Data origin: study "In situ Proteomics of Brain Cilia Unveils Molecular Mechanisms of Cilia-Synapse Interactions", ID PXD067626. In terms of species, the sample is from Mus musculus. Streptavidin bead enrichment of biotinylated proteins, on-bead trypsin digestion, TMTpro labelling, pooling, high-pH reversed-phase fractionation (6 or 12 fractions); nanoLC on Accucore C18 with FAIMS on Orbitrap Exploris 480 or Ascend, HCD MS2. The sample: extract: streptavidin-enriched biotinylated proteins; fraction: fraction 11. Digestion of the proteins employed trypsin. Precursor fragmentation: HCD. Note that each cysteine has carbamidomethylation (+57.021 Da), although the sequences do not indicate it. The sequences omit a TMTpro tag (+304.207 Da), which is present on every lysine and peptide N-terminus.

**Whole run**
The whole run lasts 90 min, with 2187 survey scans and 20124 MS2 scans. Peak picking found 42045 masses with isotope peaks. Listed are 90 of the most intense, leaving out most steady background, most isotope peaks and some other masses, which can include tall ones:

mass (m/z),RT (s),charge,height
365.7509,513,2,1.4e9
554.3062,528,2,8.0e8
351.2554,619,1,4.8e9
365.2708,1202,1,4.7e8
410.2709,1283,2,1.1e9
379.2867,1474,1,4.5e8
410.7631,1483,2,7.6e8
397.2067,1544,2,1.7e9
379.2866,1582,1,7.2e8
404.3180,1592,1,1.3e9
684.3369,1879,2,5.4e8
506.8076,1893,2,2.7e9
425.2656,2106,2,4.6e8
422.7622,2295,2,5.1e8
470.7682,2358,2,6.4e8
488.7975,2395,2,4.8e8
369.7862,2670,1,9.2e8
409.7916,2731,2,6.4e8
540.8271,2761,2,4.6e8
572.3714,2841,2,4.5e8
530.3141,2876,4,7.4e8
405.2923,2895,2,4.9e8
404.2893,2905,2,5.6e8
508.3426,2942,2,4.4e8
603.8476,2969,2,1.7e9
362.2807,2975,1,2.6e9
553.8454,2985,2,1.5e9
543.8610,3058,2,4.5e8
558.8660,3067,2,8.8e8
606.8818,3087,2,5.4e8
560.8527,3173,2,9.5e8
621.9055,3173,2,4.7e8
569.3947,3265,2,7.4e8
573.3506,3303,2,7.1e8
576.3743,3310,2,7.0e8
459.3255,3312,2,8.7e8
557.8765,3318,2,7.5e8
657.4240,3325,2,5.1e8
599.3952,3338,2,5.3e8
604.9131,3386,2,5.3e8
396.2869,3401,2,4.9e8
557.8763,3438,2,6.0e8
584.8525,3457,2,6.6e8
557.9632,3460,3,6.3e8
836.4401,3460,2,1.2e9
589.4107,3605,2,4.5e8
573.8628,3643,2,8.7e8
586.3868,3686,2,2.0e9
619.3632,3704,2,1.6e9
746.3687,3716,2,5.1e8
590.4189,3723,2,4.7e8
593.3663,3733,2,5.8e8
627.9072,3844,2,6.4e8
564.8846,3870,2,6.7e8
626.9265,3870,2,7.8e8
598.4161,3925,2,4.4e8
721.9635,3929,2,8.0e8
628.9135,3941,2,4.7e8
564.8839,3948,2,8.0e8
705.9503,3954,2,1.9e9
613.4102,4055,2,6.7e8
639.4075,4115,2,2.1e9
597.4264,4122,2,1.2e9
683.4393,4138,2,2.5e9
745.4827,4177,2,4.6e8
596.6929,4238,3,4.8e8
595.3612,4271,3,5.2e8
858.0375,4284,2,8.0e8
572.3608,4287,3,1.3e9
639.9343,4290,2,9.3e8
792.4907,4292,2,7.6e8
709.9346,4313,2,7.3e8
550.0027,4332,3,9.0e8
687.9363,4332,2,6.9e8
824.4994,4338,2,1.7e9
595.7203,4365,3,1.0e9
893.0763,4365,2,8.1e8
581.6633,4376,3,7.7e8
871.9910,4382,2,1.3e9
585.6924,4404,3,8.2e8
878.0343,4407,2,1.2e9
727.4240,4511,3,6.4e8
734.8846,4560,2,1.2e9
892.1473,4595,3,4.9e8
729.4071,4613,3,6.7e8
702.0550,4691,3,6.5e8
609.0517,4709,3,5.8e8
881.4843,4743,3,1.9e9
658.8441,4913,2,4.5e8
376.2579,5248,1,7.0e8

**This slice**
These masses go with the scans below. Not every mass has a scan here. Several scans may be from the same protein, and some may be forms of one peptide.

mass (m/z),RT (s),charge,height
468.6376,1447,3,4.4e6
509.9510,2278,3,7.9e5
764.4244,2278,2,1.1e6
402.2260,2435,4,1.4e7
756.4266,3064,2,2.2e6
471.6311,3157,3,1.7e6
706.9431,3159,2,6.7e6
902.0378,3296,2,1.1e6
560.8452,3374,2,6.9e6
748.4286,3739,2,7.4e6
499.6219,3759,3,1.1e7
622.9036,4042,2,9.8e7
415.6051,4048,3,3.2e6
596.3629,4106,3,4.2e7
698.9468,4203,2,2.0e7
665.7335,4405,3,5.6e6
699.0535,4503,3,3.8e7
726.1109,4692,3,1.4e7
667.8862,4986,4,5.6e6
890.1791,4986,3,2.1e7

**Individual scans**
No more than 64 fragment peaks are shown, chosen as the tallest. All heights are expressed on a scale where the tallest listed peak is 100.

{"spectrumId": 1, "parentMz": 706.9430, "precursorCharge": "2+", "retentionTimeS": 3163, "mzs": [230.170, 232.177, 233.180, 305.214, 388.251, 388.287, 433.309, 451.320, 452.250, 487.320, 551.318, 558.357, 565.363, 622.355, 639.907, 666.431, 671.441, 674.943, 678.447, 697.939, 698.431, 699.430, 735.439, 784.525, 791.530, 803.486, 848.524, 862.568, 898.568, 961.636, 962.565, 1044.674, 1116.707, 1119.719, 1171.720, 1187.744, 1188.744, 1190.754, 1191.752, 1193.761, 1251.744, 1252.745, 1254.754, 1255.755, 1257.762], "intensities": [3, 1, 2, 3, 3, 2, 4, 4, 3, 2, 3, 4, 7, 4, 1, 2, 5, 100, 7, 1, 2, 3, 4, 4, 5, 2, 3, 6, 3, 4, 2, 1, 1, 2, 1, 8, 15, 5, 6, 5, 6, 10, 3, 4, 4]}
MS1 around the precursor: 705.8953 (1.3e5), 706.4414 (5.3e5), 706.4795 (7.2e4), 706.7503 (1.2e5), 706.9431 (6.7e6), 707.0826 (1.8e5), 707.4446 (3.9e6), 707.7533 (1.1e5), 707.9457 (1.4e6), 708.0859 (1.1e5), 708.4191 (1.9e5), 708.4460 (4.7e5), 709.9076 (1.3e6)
Annotation: {"precursor-CH4SO++": 674.943, "y2": 565.363, "y3": 678.447, "y5": 862.568, "b4-CH4SO": 671.441, "y4": 791.530, "y6": 961.636, "b4": 735.439, "y1": 451.320, "b5-CH4SO": 784.525, "b3-CH4SO": 558.357, "y1-H2O": 433.309, "b3": 622.355, "b5": 848.524, "b1": 452.250, "whole tag": 305.214, "b2": 551.318, "b6-CH4SO": 898.568, "b2-CH4SO": 487.320, "b6": 962.565, "precursor-NH3++": 698.431, "precursor-H2O++": 697.939}
Possible peptides:
#1 M[+15.9949]VALLNK 0.99
From: Catenin beta-1 (Ctnnb1, Q02248)

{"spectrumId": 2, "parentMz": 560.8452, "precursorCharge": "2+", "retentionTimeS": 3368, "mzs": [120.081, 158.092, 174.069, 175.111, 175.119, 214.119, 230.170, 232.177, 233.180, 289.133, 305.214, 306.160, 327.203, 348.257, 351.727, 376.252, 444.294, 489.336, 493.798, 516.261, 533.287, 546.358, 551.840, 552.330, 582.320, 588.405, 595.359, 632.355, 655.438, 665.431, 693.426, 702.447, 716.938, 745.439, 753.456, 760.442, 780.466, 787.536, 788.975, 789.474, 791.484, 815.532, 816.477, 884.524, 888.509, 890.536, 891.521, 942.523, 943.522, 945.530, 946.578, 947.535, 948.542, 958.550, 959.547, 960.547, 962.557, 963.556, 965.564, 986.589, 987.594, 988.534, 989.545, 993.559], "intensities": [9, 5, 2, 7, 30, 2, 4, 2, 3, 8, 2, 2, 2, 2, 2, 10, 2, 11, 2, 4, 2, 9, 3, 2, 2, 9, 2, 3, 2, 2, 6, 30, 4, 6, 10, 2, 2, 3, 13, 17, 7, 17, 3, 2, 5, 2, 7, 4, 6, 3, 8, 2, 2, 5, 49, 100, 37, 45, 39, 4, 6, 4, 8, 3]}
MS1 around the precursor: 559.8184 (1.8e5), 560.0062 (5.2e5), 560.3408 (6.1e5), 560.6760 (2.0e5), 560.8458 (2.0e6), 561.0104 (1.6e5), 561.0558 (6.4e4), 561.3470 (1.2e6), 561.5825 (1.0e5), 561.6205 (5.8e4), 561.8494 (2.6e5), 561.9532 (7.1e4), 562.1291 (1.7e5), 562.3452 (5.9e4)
Annotation: {"y1": 175.119, "b4": 702.447, "b5": 815.532, "b2": 489.336, "b1": 376.252, "b3": 588.405, "b6": 946.578, "y2-NH3": 289.133, "y6": 745.439, "y1-NH3": 158.092, "y4-NH3": 516.261, "a5": 787.536, "precursor-H2O++": 551.840, "y5": 632.355, "y2": 306.160, "y4": 533.287, "whole tag": 305.214, "int LVN": 327.203, "precursor-NH3++": 552.330, "a1": 348.257}
Possible peptides:
#1 ALVNIMR 0.99
From: Catenin beta-1 (Ctnnb1, Q02248)

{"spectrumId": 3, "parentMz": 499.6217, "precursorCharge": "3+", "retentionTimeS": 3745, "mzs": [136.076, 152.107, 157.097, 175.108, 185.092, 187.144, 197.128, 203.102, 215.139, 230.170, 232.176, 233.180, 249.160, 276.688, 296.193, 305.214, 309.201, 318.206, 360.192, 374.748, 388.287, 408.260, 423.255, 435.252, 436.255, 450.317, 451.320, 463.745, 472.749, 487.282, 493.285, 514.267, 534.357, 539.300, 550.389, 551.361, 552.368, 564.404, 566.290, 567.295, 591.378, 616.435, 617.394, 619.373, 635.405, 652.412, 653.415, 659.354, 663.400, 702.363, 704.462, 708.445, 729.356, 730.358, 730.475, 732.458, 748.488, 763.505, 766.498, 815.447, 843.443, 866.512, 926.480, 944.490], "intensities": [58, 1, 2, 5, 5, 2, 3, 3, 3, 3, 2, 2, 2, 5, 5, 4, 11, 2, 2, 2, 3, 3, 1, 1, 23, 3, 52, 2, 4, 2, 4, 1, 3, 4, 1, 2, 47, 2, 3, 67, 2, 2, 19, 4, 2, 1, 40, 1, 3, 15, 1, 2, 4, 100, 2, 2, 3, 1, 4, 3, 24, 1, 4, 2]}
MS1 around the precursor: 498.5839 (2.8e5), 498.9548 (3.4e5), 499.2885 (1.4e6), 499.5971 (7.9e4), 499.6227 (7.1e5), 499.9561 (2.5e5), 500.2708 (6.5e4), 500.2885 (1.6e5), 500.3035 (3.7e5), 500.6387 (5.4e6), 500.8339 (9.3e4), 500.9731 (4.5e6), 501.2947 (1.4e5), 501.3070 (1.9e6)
Annotation: {"b3": 730.358, "b2": 567.295, "imm. Y": 136.076, "y1": 451.320, "y2": 552.368, "y3": 653.415, "b4": 843.443, "b1": 436.255, "a3": 702.363, "y2++": 276.688, "int TT-H2O": 185.092, "int TT-CO": 175.108, "b5-H2O": 926.480, "whole tag": 305.214, "precursor-H2O+++": 493.285, "y4": 766.498, "a2": 539.300, "a4": 815.447, "int TT": 203.102, "y4-H2O": 748.488, "int LT-H2O": 197.128, "y2-H2O": 534.357, "int LT": 215.139, "a1": 408.260, "y3-H2O": 635.405, "b5": 944.490, "y3-H2O++": 318.206, "int LT-CO": 187.144, "y4-H2O++": 374.748}
Possible peptides:
#1 MMYLTTK isolated at M+1 0.99
From: MAGUK p55 subfamily member 2 (Mpp2, Q9WV34)

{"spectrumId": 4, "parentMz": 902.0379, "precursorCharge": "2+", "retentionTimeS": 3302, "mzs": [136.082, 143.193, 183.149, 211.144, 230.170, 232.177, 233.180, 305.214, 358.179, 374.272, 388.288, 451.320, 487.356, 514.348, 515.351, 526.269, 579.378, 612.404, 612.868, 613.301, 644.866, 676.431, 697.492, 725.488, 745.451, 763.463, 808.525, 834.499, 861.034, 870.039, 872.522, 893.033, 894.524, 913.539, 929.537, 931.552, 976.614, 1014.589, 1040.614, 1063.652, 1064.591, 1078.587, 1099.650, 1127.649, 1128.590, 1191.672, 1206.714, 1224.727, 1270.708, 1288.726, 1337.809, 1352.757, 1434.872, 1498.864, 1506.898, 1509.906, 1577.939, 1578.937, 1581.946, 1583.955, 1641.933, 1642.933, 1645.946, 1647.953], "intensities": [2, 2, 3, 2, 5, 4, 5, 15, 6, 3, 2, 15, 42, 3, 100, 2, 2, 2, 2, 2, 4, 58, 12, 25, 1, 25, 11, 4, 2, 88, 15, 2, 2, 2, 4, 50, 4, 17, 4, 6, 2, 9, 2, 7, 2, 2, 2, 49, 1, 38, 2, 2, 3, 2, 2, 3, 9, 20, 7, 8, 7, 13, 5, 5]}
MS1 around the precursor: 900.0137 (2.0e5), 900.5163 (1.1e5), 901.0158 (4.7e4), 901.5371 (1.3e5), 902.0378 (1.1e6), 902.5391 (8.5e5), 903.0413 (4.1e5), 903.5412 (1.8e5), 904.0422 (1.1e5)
Annotation: {"b2": 515.351, "precursor-CH4SO++": 870.039, "y3": 676.431, "y6": 931.552, "y9-CH4SO": 1224.727, "a2": 487.356, "y9": 1288.726, "b4": 725.488, "y4": 763.463, "y7-CH4SO": 1014.589, "y1": 451.320, "b5": 872.522, "whole tag": 305.214, "a4": 697.492, "b5-CH4SO": 808.525, "y7": 1078.587, "b8": 1127.649, "b8-CH4SO": 1063.652, "int PIM[+15.9949]": 358.179, "b7": 1040.614, "b7-CH4SO": 976.614, "y9++": 644.866, "y5": 834.499, "int IP-CO": 183.149, "a1": 374.272, "y6-H2O": 913.539, "b3": 612.404, "y9-CH4SO++": 612.868, "int PIM[+15.9949]PAS": 613.301, "int IP": 211.144, "precursor-H2O++": 893.033, "y2": 579.378, "y10-CH4SO": 1337.809, "a8": 1099.650, "b10": 1352.757, "y8": 1191.672, "int PIM[+15.9949]PA": 526.269, "y4-H2O": 745.451, "y9-H2O": 1270.708}
Possible peptides:
#1 PIPIM[+15.9949]PASPQK 0.99
From: Dynamin-1-like protein (Dnm1l, Q8K1M6)

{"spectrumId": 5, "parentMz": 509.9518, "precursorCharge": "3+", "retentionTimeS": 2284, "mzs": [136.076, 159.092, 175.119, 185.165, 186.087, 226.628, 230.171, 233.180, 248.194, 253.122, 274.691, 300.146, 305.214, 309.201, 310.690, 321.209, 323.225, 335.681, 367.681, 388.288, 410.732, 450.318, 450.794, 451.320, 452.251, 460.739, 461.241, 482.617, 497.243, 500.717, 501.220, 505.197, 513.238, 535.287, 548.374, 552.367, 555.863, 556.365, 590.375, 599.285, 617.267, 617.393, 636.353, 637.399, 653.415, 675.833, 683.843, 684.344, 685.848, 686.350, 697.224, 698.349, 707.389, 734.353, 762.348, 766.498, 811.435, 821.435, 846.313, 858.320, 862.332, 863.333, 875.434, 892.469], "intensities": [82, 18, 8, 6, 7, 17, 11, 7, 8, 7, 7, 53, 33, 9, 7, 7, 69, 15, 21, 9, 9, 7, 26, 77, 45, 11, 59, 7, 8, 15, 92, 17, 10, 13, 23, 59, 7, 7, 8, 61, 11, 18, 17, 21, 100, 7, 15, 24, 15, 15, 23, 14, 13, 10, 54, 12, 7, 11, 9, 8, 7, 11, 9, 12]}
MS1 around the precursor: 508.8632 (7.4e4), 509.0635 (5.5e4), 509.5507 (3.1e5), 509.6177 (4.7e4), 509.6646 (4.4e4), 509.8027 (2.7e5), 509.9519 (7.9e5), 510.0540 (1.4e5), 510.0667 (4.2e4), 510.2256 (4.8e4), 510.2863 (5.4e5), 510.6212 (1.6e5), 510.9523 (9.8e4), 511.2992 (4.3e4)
Annotation: {"y3": 653.415, "imm. Y": 136.076, "y1": 451.320, "b2": 599.285, "y2": 552.367, "b3": 762.348, "b1": 452.251, "whole tag": 305.214, "b3-CH4SO": 698.349, "b2-CH4SO": 535.287, "y4": 766.498, "a3": 734.353, "b4": 875.434, "b4-CH4SO": 811.435}
Possible peptides:
#1 M[+15.9949]M[+15.9949]YLTTK 0.99
From: MAGUK p55 subfamily member 2 (Mpp2, Q9WV34)

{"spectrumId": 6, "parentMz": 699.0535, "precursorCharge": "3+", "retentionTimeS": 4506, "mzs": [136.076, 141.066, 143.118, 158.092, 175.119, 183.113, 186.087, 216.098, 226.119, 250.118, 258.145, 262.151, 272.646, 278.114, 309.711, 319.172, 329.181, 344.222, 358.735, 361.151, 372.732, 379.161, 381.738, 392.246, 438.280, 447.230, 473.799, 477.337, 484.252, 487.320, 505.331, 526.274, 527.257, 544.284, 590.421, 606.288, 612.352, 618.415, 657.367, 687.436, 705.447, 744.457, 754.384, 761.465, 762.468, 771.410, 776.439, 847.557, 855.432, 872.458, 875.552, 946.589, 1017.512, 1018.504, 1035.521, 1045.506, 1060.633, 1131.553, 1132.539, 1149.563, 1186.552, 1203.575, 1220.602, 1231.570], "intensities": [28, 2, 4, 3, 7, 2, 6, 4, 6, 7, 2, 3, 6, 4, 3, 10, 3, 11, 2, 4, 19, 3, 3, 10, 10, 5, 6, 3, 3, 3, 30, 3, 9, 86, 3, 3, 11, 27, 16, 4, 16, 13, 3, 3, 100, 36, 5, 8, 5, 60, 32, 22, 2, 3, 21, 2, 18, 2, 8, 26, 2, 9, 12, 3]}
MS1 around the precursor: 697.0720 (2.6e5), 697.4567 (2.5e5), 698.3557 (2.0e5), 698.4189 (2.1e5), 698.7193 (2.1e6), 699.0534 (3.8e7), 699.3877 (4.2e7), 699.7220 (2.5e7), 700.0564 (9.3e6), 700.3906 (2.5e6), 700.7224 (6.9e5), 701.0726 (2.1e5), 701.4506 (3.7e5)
Annotation: {"b5": 762.468, "y5": 544.284, "y8": 872.458, "y7": 771.410, "b6": 875.552, "b2": 505.331, "imm. Y": 136.076, "b3": 618.415, "y10": 1149.563, "b7": 946.589, "y9": 1035.521, "b8": 1060.633, "b4": 705.447, "y6": 657.367, "b5-H2O": 744.457, "y11": 1220.602, "b1": 392.246, "y3": 319.172, "y5-NH3": 527.257, "y11-NH3": 1203.575, "y10-NH3": 1132.539, "a6": 847.557, "y1": 175.119, "int NY-CO": 250.118, "int AN": 186.087, "y5++": 272.646, "int PQ": 226.119, "y8-NH3": 855.432, "y4": 447.230, "int NY": 278.114, "int NYT-H2O": 361.151, "int TN": 216.098, "b4-H2O": 687.436, "y7-NH3": 754.384, "b2-H2O": 487.320, "a3": 590.421, "int TNL": 329.181, "a2": 477.337, "int NYT": 379.161, "y1-NH3": 158.092, "y5-H2O": 526.274, "y2": 262.151, "y9-NH3": 1018.504, "y9-H2O": 1017.512, "int LSG": 258.145, "y10-H2O": 1131.553}
Possible peptides:
#1 SLLSGLANYTNLPQGSR 0.99
From: Solute carrier family 12 member 5 (Slc12a5, Q91V14)

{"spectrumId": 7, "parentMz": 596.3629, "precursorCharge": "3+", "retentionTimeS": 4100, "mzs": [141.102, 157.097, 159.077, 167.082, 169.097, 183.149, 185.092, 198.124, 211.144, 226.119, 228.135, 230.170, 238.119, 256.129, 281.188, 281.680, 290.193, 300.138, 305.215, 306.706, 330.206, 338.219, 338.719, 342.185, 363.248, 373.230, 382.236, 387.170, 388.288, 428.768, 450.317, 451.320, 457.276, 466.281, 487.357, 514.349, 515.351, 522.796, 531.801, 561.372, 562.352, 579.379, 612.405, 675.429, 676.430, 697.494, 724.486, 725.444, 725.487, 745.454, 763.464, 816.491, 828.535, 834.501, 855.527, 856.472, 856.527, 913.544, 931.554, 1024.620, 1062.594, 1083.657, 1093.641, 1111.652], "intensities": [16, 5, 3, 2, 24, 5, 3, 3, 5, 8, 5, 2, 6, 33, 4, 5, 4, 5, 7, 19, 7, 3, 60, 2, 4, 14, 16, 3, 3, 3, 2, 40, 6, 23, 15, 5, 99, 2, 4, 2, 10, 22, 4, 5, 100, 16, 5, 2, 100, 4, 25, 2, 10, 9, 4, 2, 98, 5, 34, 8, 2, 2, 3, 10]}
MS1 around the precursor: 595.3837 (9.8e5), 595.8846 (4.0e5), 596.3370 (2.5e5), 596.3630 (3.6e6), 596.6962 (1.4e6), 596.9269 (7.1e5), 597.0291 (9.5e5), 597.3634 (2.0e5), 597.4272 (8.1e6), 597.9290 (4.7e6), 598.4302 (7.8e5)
Relative to scan 4, this peptide measures about 15.99 Da lighter. Recurring here: scan 4's b3, b4, y1, y2, y3, y4, y5 and y6. Moved by the same mass: scan 4's b5 to 856.527, b7 to 1024.620, b8 to 1111.652, y7 to 1062.594.
Annotation: {"b4": 725.487, "y3": 676.430, "b2": 515.351, "b5": 856.527, "y3++": 338.719, "y1": 451.320, "y6": 931.554, "int PAS": 256.129, "y4": 763.464, "int PA": 169.097, "y6++": 466.281, "y2": 579.379, "a4": 697.494, "int PA-CO": 141.102, "y4++": 382.236, "a2": 487.357, "y4-H2O++": 373.230, "a5": 828.535, "b8": 1111.652, "y2-NH3": 562.352, "y5": 834.501, "int PQ": 226.119, "b7": 1024.620, "whole tag": 305.215, "y3-NH3++": 330.206, "y6-H2O++": 457.276, "int PAS-H2O": 238.119, "y6-H2O": 913.544, "int IP": 211.144, "int SP-CO": 157.097, "int MPA": 300.138, "y2-NH3++": 281.680, "int IP-CO": 183.149, "y4-H2O": 745.454, "y7++": 531.801, "y2++": 290.193, "b3": 612.405, "int SP": 185.092, "b8-H2O": 1093.641, "int PQ-CO": 198.124, "int MPAS": 387.170, "int AS": 159.077, "int PIM": 342.185, "a8": 1083.657, "y7": 1062.594, "y5-H2O": 816.491, "int SP-H2O": 167.082, "y2-H2O": 561.372, "y7-H2O++": 522.796}
Possible peptides:
#1 PIPIMPASPQK 0.99
From: Dynamin-1-like protein (Dnm1l, Q8K1M6)

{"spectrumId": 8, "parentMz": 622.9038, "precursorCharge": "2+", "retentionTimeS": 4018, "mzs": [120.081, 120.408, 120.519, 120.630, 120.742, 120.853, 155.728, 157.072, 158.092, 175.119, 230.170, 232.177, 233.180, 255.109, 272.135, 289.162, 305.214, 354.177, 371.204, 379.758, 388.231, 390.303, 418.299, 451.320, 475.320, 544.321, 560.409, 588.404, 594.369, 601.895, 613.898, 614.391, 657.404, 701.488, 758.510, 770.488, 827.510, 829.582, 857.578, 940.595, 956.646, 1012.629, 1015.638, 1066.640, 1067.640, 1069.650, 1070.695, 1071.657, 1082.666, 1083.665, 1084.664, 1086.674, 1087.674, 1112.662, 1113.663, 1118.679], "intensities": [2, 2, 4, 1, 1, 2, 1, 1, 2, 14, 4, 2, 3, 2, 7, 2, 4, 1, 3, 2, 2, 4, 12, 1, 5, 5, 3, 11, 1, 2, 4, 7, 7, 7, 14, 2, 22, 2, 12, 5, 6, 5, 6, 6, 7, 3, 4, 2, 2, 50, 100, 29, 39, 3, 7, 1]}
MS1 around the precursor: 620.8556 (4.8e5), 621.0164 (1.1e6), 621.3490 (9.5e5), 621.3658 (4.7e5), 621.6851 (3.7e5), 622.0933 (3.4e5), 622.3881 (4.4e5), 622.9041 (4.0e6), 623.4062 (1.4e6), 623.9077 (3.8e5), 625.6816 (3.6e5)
Annotation: {"y8": 827.510, "b5": 758.510, "y1": 175.119, "b1": 418.299, "b6": 857.578, "b3": 588.404, "precursor-NH3++": 614.391, "b4": 701.488, "y2-NH3": 272.135, "y6": 657.404, "b7": 956.646, "y5": 544.321, "b2": 475.320, "precursor-H2O++": 613.898, "b8": 1070.695, "whole tag": 305.214, "a1": 390.303, "y3-NH3": 371.204, "a3": 560.409, "y7": 770.488, "y1-NH3": 158.092, "y3": 388.231, "a6": 829.582, "y2": 289.162}
Possible peptides:
#1 LGIIGVVNR 0.99
From: Dynamin-1-like protein (Dnm1l, Q8K1M6)

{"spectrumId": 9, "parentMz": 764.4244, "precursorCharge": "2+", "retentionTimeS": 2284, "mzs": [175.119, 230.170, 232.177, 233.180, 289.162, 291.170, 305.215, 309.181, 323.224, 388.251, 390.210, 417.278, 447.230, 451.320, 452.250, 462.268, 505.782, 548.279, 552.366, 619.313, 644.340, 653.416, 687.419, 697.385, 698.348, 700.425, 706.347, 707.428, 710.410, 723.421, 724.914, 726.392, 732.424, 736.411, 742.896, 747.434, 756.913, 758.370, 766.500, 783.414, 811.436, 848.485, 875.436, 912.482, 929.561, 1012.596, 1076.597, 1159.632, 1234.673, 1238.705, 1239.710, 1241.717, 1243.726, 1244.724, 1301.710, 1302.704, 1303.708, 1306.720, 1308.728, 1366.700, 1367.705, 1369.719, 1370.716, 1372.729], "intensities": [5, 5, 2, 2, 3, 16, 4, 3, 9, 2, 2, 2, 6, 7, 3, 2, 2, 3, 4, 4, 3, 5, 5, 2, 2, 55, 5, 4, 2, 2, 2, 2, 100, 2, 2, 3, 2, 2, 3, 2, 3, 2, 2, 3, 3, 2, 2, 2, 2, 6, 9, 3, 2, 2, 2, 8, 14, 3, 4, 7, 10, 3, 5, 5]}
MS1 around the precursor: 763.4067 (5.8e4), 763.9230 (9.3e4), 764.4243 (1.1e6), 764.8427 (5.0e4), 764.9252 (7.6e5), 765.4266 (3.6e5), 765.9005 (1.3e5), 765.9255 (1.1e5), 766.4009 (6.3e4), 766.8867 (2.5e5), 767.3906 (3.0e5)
Same neutral mass as scan 5, in a different charge state and at about the same time. Shared peaks include that scan's b1, b4, y1, y2, y3 and y4.
Annotation: {"precursor-CH4SO++": 732.424, "y1": 451.320, "y3": 653.416, "y2": 552.366, "whole tag": 305.215, "y5": 929.561, "b1": 452.250, "b4-CH4SO": 811.436, "b5-CH4SO": 912.482, "y4": 766.500, "y6-CH4SO": 1012.596, "y6": 1076.597, "b3-CH4SO": 698.348, "b4": 875.436}
Possible peptides:
#1 M[+15.9949]M[+15.9949]YLTTK 0.90
From: MAGUK p55 subfamily member 2 (Mpp2, Q9WV34)

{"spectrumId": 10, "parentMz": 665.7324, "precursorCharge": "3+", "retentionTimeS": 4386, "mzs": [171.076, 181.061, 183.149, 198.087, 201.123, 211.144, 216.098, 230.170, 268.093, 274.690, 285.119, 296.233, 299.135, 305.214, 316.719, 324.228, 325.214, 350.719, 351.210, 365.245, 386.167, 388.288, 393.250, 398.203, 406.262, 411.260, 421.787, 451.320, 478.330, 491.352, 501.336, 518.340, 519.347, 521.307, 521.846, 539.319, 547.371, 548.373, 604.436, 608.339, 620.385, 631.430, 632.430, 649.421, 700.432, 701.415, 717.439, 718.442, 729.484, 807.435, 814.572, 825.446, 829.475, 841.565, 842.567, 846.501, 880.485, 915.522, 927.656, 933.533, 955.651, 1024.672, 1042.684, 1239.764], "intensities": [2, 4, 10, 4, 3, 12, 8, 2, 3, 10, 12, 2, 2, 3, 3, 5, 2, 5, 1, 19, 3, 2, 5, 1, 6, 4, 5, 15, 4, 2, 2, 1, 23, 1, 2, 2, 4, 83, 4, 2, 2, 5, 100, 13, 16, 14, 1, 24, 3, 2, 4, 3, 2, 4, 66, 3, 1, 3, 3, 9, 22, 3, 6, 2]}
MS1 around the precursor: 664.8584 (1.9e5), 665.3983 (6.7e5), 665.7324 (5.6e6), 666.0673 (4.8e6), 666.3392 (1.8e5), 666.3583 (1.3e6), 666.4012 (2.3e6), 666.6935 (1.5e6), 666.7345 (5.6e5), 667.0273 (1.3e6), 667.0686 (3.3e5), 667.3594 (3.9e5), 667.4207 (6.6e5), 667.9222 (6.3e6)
Annotation: no assignments
Possible peptides: unassigned

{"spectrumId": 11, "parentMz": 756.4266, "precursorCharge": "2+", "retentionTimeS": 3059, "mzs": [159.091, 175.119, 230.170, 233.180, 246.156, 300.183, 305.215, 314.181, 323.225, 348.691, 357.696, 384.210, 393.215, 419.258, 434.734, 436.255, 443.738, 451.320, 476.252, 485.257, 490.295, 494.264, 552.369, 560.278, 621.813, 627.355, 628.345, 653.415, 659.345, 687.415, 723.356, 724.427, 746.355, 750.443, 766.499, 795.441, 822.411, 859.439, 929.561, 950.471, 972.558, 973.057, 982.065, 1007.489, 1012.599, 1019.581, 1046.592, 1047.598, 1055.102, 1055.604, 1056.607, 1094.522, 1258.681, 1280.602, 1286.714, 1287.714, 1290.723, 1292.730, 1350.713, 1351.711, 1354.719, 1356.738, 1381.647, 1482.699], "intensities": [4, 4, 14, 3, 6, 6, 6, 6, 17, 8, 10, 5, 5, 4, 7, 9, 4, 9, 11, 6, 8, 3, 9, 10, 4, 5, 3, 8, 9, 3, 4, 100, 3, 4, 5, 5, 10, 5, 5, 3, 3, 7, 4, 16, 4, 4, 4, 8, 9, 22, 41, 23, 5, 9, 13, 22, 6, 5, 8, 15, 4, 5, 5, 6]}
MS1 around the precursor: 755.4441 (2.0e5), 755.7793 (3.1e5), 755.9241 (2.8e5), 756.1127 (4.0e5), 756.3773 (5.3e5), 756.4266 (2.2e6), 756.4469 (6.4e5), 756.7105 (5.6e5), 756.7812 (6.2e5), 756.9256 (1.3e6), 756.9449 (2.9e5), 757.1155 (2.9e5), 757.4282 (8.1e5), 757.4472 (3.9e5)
Relative to scan 5, this peptide measures about 15.99 Da lighter. The peaks in common include that scan's y1, y2, y3 and y4. Moved by the same mass: that scan's b1 to 436.255, b3 to 746.355, b4 to 859.439.
Annotation: {"precursor-CH4SO++": 724.427, "y2": 552.369, "y1": 451.320, "b1": 436.255, "y3": 653.415, "whole tag": 305.215, "y5": 929.561, "y4": 766.499, "b4-CH4SO": 795.441, "b4": 859.439, "y6-CH4SO": 1012.599, "b3": 746.355}
Possible peptides:
#1 MM[+15.9949]YLTTK 0.85
#2 something unlisted 0.15
From: MAGUK p55 subfamily member 2 (Mpp2, Q9WV34)

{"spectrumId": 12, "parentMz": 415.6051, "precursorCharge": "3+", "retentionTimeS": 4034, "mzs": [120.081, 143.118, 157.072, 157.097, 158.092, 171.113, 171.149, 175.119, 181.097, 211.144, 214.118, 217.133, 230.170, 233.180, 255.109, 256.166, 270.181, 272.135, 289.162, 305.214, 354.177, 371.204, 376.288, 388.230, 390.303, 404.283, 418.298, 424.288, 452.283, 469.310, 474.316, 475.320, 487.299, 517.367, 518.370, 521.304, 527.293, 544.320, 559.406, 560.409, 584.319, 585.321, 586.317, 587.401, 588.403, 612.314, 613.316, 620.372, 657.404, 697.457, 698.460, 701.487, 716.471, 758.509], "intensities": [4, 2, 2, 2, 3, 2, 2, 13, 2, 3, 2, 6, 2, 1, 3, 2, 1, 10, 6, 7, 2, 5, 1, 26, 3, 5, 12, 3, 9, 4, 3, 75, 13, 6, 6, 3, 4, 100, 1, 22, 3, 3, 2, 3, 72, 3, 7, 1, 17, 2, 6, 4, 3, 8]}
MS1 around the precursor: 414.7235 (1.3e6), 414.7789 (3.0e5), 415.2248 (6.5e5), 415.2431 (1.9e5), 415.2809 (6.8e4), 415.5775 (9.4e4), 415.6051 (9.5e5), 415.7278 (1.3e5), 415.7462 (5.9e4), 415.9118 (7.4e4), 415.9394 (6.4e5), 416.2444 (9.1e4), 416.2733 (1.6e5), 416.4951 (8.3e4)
Same neutral mass as scan 8, in a different charge state and at about the same time. Recurring here: scan 8's b3, b4, b5, y1, y2, y3, y5 and y6.
Annotation: {"y5": 544.320, "b2": 475.320, "b3": 588.403, "y3": 388.230, "a3": 560.409, "y6": 657.404, "y1": 175.119, "y4": 487.299, "b1": 418.298, "y2-NH3": 272.135, "b5": 758.509, "whole tag": 305.214, "y2": 289.162, "y3-NH3": 371.204, "y5-NH3": 527.293, "b4": 701.487, "a1": 390.303, "y1-NH3": 158.092, "int GI": 171.113, "int GV": 157.097, "int VN": 214.118, "int GVV": 256.166, "int GI-CO": 143.118, "int IGV": 270.181}
Possible peptides:
#1 LGIIGVVNR 0.99
From: Dynamin-1-like protein (Dnm1l, Q8K1M6)

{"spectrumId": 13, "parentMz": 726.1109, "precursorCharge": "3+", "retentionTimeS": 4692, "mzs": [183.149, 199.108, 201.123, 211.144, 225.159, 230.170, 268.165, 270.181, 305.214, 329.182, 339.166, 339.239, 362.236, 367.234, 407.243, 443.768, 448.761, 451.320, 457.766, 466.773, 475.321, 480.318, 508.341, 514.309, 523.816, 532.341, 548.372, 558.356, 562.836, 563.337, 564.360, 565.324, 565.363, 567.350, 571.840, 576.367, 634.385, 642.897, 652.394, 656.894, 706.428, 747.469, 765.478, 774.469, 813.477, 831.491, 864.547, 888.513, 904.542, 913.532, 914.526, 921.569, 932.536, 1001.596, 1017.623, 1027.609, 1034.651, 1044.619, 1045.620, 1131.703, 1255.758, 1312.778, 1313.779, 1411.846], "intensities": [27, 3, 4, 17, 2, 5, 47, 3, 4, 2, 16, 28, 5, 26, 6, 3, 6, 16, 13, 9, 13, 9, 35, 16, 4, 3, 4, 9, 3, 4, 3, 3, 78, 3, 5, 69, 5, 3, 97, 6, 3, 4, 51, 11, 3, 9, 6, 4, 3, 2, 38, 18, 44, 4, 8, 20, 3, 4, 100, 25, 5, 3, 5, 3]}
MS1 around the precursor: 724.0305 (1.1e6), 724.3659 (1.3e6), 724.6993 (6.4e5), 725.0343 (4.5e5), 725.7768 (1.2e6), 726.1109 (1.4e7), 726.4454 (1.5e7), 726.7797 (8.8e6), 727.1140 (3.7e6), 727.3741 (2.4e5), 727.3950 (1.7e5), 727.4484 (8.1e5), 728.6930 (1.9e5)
Annotation: {"b8": 1045.620, "y4": 652.394, "y3": 565.363, "b3": 576.367, "y5": 765.478, "int PLG": 268.165, "b7": 932.536, "b7-H2O": 914.526, "y2": 508.341, "int LP-CO": 183.149, "int PLGV": 367.234, "y9": 1131.703, "b8-H2O": 1027.609, "y7": 921.569, "int LP": 211.144, "y1": 451.320, "b2": 475.321, "b5": 774.469, "b3-H2O": 558.356, "int PLGVL": 480.318, "b6": 831.491, "y8-NH3": 1017.623, "y6": 864.547, "b10": 1255.758, "y4-H2O": 634.385, "b1": 362.236, "b11 isotope": 1313.779, "int LS": 201.123, "whole tag": 305.214, "a3": 548.372, "y5-H2O": 747.469, "b11": 1312.778, "y8": 1034.651, "b12": 1411.846, "int TP": 199.108, "y7-NH3": 904.542, "b6-H2O": 813.477, "int PLGVLS": 567.350, "int LGV": 270.181}
Possible peptides:
#1 GLTPTGTLPLGVLSGGK 0.99
From: Serine/threonine-protein phosphatase 2B catalytic subunit gamma isoform (Ppp3cc, P48455)

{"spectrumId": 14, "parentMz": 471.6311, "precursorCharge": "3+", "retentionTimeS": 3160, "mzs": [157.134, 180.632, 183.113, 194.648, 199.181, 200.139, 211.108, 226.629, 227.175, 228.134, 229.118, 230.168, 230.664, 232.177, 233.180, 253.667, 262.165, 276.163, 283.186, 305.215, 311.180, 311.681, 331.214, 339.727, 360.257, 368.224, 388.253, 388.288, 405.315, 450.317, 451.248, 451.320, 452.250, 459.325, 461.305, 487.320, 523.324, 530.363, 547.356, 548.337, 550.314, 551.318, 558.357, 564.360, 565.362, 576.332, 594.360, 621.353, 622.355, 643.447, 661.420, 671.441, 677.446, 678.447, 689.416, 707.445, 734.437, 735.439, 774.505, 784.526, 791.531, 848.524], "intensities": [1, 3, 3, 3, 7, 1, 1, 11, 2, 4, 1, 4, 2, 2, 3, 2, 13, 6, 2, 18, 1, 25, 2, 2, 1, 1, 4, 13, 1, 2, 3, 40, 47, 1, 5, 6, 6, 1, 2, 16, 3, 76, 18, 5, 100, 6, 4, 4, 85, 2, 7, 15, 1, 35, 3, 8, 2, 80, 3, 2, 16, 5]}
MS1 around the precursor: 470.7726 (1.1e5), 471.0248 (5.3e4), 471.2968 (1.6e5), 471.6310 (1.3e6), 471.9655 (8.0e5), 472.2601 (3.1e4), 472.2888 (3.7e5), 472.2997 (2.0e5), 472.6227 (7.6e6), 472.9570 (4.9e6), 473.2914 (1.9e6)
The same neutral mass as scan 1, at another charge and at about the same time. Shared peaks include scan 1's b2, b3, b4, b5, y1, y2, y3 and y4.
Annotation: {"y2": 565.362, "b3": 622.355, "b4": 735.439, "b2": 551.318, "b1": 452.250, "y1": 451.320, "y3": 678.447, "b3-CH4SO": 558.357, "whole tag": 305.215, "y2-NH3": 548.337, "y4": 791.531, "b4-CH4SO": 671.441, "a4": 707.445, "int LL-CO": 199.181, "y3-NH3": 661.420, "a2": 523.324, "b2-CH4SO": 487.320, "b5": 848.524, "a3": 594.360, "int LN": 228.134, "y4-NH3": 774.505, "int LL": 227.175, "y2-H2O": 547.356, "y3++": 339.727, "y3-NH3++": 331.214, "y2++": 283.186, "b5-CH4SO": 784.526, "int LN-CO": 200.139}
Possible peptides:
#1 M[+15.9949]VALLNK 0.99
From: Catenin beta-1 (Ctnnb1, Q02248)

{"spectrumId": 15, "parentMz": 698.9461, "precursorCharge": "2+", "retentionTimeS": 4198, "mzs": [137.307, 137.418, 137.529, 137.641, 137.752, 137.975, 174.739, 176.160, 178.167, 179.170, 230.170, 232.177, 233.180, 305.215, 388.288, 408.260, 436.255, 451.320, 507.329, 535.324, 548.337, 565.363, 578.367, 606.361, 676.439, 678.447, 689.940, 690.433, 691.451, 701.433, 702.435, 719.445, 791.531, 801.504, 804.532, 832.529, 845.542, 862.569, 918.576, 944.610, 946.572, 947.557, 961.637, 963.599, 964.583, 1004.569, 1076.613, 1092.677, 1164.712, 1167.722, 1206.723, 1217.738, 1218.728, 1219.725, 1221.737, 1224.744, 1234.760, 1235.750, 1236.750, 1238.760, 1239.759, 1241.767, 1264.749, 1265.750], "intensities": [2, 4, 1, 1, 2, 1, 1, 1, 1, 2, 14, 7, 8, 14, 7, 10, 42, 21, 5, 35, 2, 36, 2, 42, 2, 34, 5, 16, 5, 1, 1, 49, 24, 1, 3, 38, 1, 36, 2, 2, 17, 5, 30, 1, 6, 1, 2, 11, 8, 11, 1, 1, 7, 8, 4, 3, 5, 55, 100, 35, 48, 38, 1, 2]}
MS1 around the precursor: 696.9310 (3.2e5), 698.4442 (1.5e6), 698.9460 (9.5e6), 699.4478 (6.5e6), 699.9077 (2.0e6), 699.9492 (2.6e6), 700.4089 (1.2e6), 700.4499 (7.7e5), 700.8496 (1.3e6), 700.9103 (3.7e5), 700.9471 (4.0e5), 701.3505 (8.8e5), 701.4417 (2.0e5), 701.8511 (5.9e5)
Relative to scan 1, the neutral mass is about 15.99 Da lighter. Shared peaks include that scan's y1, y2, y3, y4, y5 and y6. Moved by the same mass: scan 1's b1 to 436.255, b2 to 535.324, b3 to 606.361, b4 to 719.445, b5 to 832.529.
Annotation: {"b4": 719.445, "b1": 436.255, "b3": 606.361, "b5": 832.529, "y2": 565.363, "y5": 862.569, "b2": 535.324, "y3": 678.447, "y6": 961.637, "y4": 791.531, "y1": 451.320, "b6": 946.572, "precursor-NH3++": 690.433, "whole tag": 305.215, "a1": 408.260, "a2": 507.329, "precursor-H2O++": 689.940, "a4": 691.451, "a5": 804.532, "y2-NH3": 548.337, "a3": 578.367, "a6": 918.576, "y6-NH3": 944.610, "y5-NH3": 845.542, "b4-H2O": 701.433}
Possible peptides:
#1 MVALLNK 0.99
From: Catenin beta-1 (Ctnnb1, Q02248)

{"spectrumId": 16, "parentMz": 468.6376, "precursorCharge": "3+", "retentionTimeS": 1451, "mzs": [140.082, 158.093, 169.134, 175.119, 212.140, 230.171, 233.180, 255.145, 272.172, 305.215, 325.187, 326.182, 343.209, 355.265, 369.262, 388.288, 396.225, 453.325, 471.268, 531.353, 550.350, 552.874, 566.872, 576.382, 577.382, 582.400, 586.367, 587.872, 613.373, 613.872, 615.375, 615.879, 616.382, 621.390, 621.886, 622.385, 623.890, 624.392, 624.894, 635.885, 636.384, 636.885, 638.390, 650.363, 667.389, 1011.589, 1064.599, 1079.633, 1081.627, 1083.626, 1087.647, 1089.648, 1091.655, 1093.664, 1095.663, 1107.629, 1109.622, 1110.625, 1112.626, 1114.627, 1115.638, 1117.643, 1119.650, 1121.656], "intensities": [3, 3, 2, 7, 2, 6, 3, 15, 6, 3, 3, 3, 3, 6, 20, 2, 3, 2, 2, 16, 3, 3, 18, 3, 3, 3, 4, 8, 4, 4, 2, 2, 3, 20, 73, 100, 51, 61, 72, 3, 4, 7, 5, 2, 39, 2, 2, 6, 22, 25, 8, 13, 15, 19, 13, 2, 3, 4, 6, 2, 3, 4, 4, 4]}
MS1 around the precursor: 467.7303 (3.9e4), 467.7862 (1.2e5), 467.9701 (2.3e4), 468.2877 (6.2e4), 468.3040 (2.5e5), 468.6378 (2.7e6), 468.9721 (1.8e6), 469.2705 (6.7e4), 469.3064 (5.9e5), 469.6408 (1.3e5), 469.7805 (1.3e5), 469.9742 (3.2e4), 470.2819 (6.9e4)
Annotation: {"y6": 667.389, "b1++": 369.262, "b5++": 566.872, "b4++": 531.353, "y2-NH3": 255.145, "y1": 175.119, "y2": 272.172, "y1-NH3": 158.093, "y3-NH3": 326.182, "whole tag": 305.215, "y3": 343.209, "y4": 471.268, "y6-NH3": 650.363}
Possible peptides:
#1 KPVQAPR 0.98
From: Solute carrier family 12 member 5 (Slc12a5, Q91V14)

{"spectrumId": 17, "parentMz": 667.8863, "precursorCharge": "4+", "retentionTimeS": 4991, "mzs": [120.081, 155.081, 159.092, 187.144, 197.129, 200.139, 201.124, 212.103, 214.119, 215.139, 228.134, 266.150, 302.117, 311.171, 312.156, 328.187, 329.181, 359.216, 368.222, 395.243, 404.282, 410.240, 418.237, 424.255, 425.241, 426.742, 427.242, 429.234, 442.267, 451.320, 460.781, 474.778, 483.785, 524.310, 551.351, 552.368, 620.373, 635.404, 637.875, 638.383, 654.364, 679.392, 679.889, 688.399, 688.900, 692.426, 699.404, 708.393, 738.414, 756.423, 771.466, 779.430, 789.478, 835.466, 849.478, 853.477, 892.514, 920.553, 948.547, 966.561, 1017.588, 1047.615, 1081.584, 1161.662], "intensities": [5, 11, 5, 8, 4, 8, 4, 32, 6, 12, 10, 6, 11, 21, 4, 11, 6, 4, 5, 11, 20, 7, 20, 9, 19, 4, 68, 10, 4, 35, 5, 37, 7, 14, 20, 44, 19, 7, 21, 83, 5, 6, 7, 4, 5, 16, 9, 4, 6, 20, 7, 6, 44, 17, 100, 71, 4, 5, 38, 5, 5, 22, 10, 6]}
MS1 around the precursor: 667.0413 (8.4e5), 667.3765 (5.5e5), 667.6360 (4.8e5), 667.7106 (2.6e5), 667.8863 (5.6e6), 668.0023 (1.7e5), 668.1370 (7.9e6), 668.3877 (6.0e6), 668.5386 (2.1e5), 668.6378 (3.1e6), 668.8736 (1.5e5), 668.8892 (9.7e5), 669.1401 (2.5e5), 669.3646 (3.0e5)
Annotation: {"b5": 849.478, "b3": 638.383, "y5": 853.477, "y5++": 427.242, "y2": 552.368, "y5-CH4SO": 789.478, "b6": 948.547, "y6-H2O++": 474.778, "y1": 451.320, "int PN": 212.103, "b7": 1047.615, "int PNV": 311.171, "y5-H2O++": 418.237, "y4": 756.423, "b2": 551.351, "b1": 404.282, "int VDLP": 425.241, "b3-H2O": 620.373, "y5-H2O": 835.466, "y4-CH4SO": 692.426, "int LT": 215.139, "int LVD": 328.187, "int PGM[+15.9949]": 302.117, "y5-CH4SO++": 395.243, "int PG": 155.081, "y7": 1081.584, "int NL": 228.134, "int TLVD": 429.234, "y3": 699.404, "int LT-CO": 187.144, "int NL-CO": 200.139, "y6++": 483.785, "int PNVV": 410.240, "y3-CH4SO": 635.404, "int NV": 214.119, "b8": 1161.662, "int NLT": 329.181, "y4-H2O": 738.414, "y6": 966.561, "y7-CH4SO": 1017.588, "a6": 920.553, "imm. F": 120.081, "int LT-H2O": 197.129, "int NLTL": 442.267}
Possible peptides:
#1 VFSPNVVNLTLVDLPGM[+15.9949]TK 0.99
From: Dynamin-1-like protein (Dnm1l, Q8K1M6)

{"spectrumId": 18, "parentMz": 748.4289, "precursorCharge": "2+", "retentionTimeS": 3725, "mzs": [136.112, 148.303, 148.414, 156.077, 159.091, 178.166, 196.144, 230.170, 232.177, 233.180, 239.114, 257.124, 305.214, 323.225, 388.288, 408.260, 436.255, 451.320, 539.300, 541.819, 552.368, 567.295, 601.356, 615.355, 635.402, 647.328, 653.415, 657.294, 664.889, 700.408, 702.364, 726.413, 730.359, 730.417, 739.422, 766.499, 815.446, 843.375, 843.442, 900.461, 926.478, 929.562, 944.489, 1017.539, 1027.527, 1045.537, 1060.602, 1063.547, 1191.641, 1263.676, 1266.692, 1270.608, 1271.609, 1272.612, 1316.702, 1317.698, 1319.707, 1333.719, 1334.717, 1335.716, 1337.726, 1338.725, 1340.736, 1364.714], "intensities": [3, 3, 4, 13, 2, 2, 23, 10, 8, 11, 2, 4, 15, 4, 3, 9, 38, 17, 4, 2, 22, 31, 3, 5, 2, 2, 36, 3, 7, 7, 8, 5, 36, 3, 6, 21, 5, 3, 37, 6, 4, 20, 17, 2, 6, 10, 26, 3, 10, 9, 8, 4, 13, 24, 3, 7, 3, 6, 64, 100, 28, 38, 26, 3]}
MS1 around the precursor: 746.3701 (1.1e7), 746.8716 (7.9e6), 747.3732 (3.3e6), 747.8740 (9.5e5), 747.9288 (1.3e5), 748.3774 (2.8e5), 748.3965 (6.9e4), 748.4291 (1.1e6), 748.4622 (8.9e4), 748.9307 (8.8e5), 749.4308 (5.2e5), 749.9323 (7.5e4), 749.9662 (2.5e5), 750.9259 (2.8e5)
Against scan 11, the neutral mass is about 16.00 Da lighter. The peaks in common include that scan's b1, y1, y2, y3, y4 and y5. Moved by the same mass: scan 11's b3 to 730.359, b4 to 843.442.
Annotation: {"b1": 436.255, "b4": 843.442, "y3": 653.415, "b3": 730.359, "b2": 567.295, "y6": 1060.602, "y2": 552.368, "y4": 766.499, "y5": 929.562, "b5": 944.489, "y1": 451.320, "whole tag": 305.214, "b6": 1045.537, "a1": 408.260, "a3": 702.364, "b6-H2O": 1027.527, "precursor-H2O++": 739.422, "a4": 815.446, "a2": 539.300, "b5-H2O": 926.478, "y3-H2O": 635.402, "a6": 1017.539}
Possible peptides:
#1 MMYLTTK 0.99
From: MAGUK p55 subfamily member 2 (Mpp2, Q9WV34)

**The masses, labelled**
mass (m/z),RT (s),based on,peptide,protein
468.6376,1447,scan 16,KPVQAPR,Slc12a5
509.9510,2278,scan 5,M[+15.9949]M[+15.9949]YLTTK,Mpp2
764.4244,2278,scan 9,M[+15.9949]M[+15.9949]YLTTK,Mpp2
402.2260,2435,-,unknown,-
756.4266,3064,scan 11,MM[+15.9949]YLTTK,Mpp2
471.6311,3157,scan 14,M[+15.9949]VALLNK,Ctnnb1
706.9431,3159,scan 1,M[+15.9949]VALLNK,Ctnnb1
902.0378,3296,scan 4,PIPIM[+15.9949]PASPQK,Dnm1l
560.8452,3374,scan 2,ALVNIMR,Ctnnb1
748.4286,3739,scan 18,MMYLTTK,Mpp2
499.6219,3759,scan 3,MMYLTTK isolated at M+1,Mpp2
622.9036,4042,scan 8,LGIIGVVNR,Dnm1l
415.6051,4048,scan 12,LGIIGVVNR,Dnm1l
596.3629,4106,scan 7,PIPIMPASPQK,Dnm1l
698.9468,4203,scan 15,MVALLNK,Ctnnb1
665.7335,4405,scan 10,unknown,-
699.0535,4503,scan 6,SLLSGLANYTNLPQGSR,Slc12a5
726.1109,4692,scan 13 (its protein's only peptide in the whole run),GLTPTGTLPLGVLSGGK,Ppp3cc (rests on one peptide)
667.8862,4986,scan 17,VFSPNVVNLTLVDLPGM[+15.9949]TK,Dnm1l
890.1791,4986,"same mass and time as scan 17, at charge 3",VFSPNVVNLTLVDLPGM[+15.9949]TK,Dnm1l

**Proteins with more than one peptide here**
- Scans 1, 2, 14 and 15: 2 peptides of Catenin beta-1 (Ctnnb1, Q02248). These scans cover residues 282-288 and 323-329 of its 781 residues.
- Scans 4, 7, 8, 12 and 17: 3 peptides of Dynamin-1-like protein (Dnm1l, Q8K1M6). These scans cover residues 134-152, 239-247 and 609-619 of its 736 residues.
- Scans 6 and 16: 2 peptides of Solute carrier family 12 member 5 (Slc12a5, Q91V14). These scans cover residues 83-99 and 113-119 of its 1138 residues.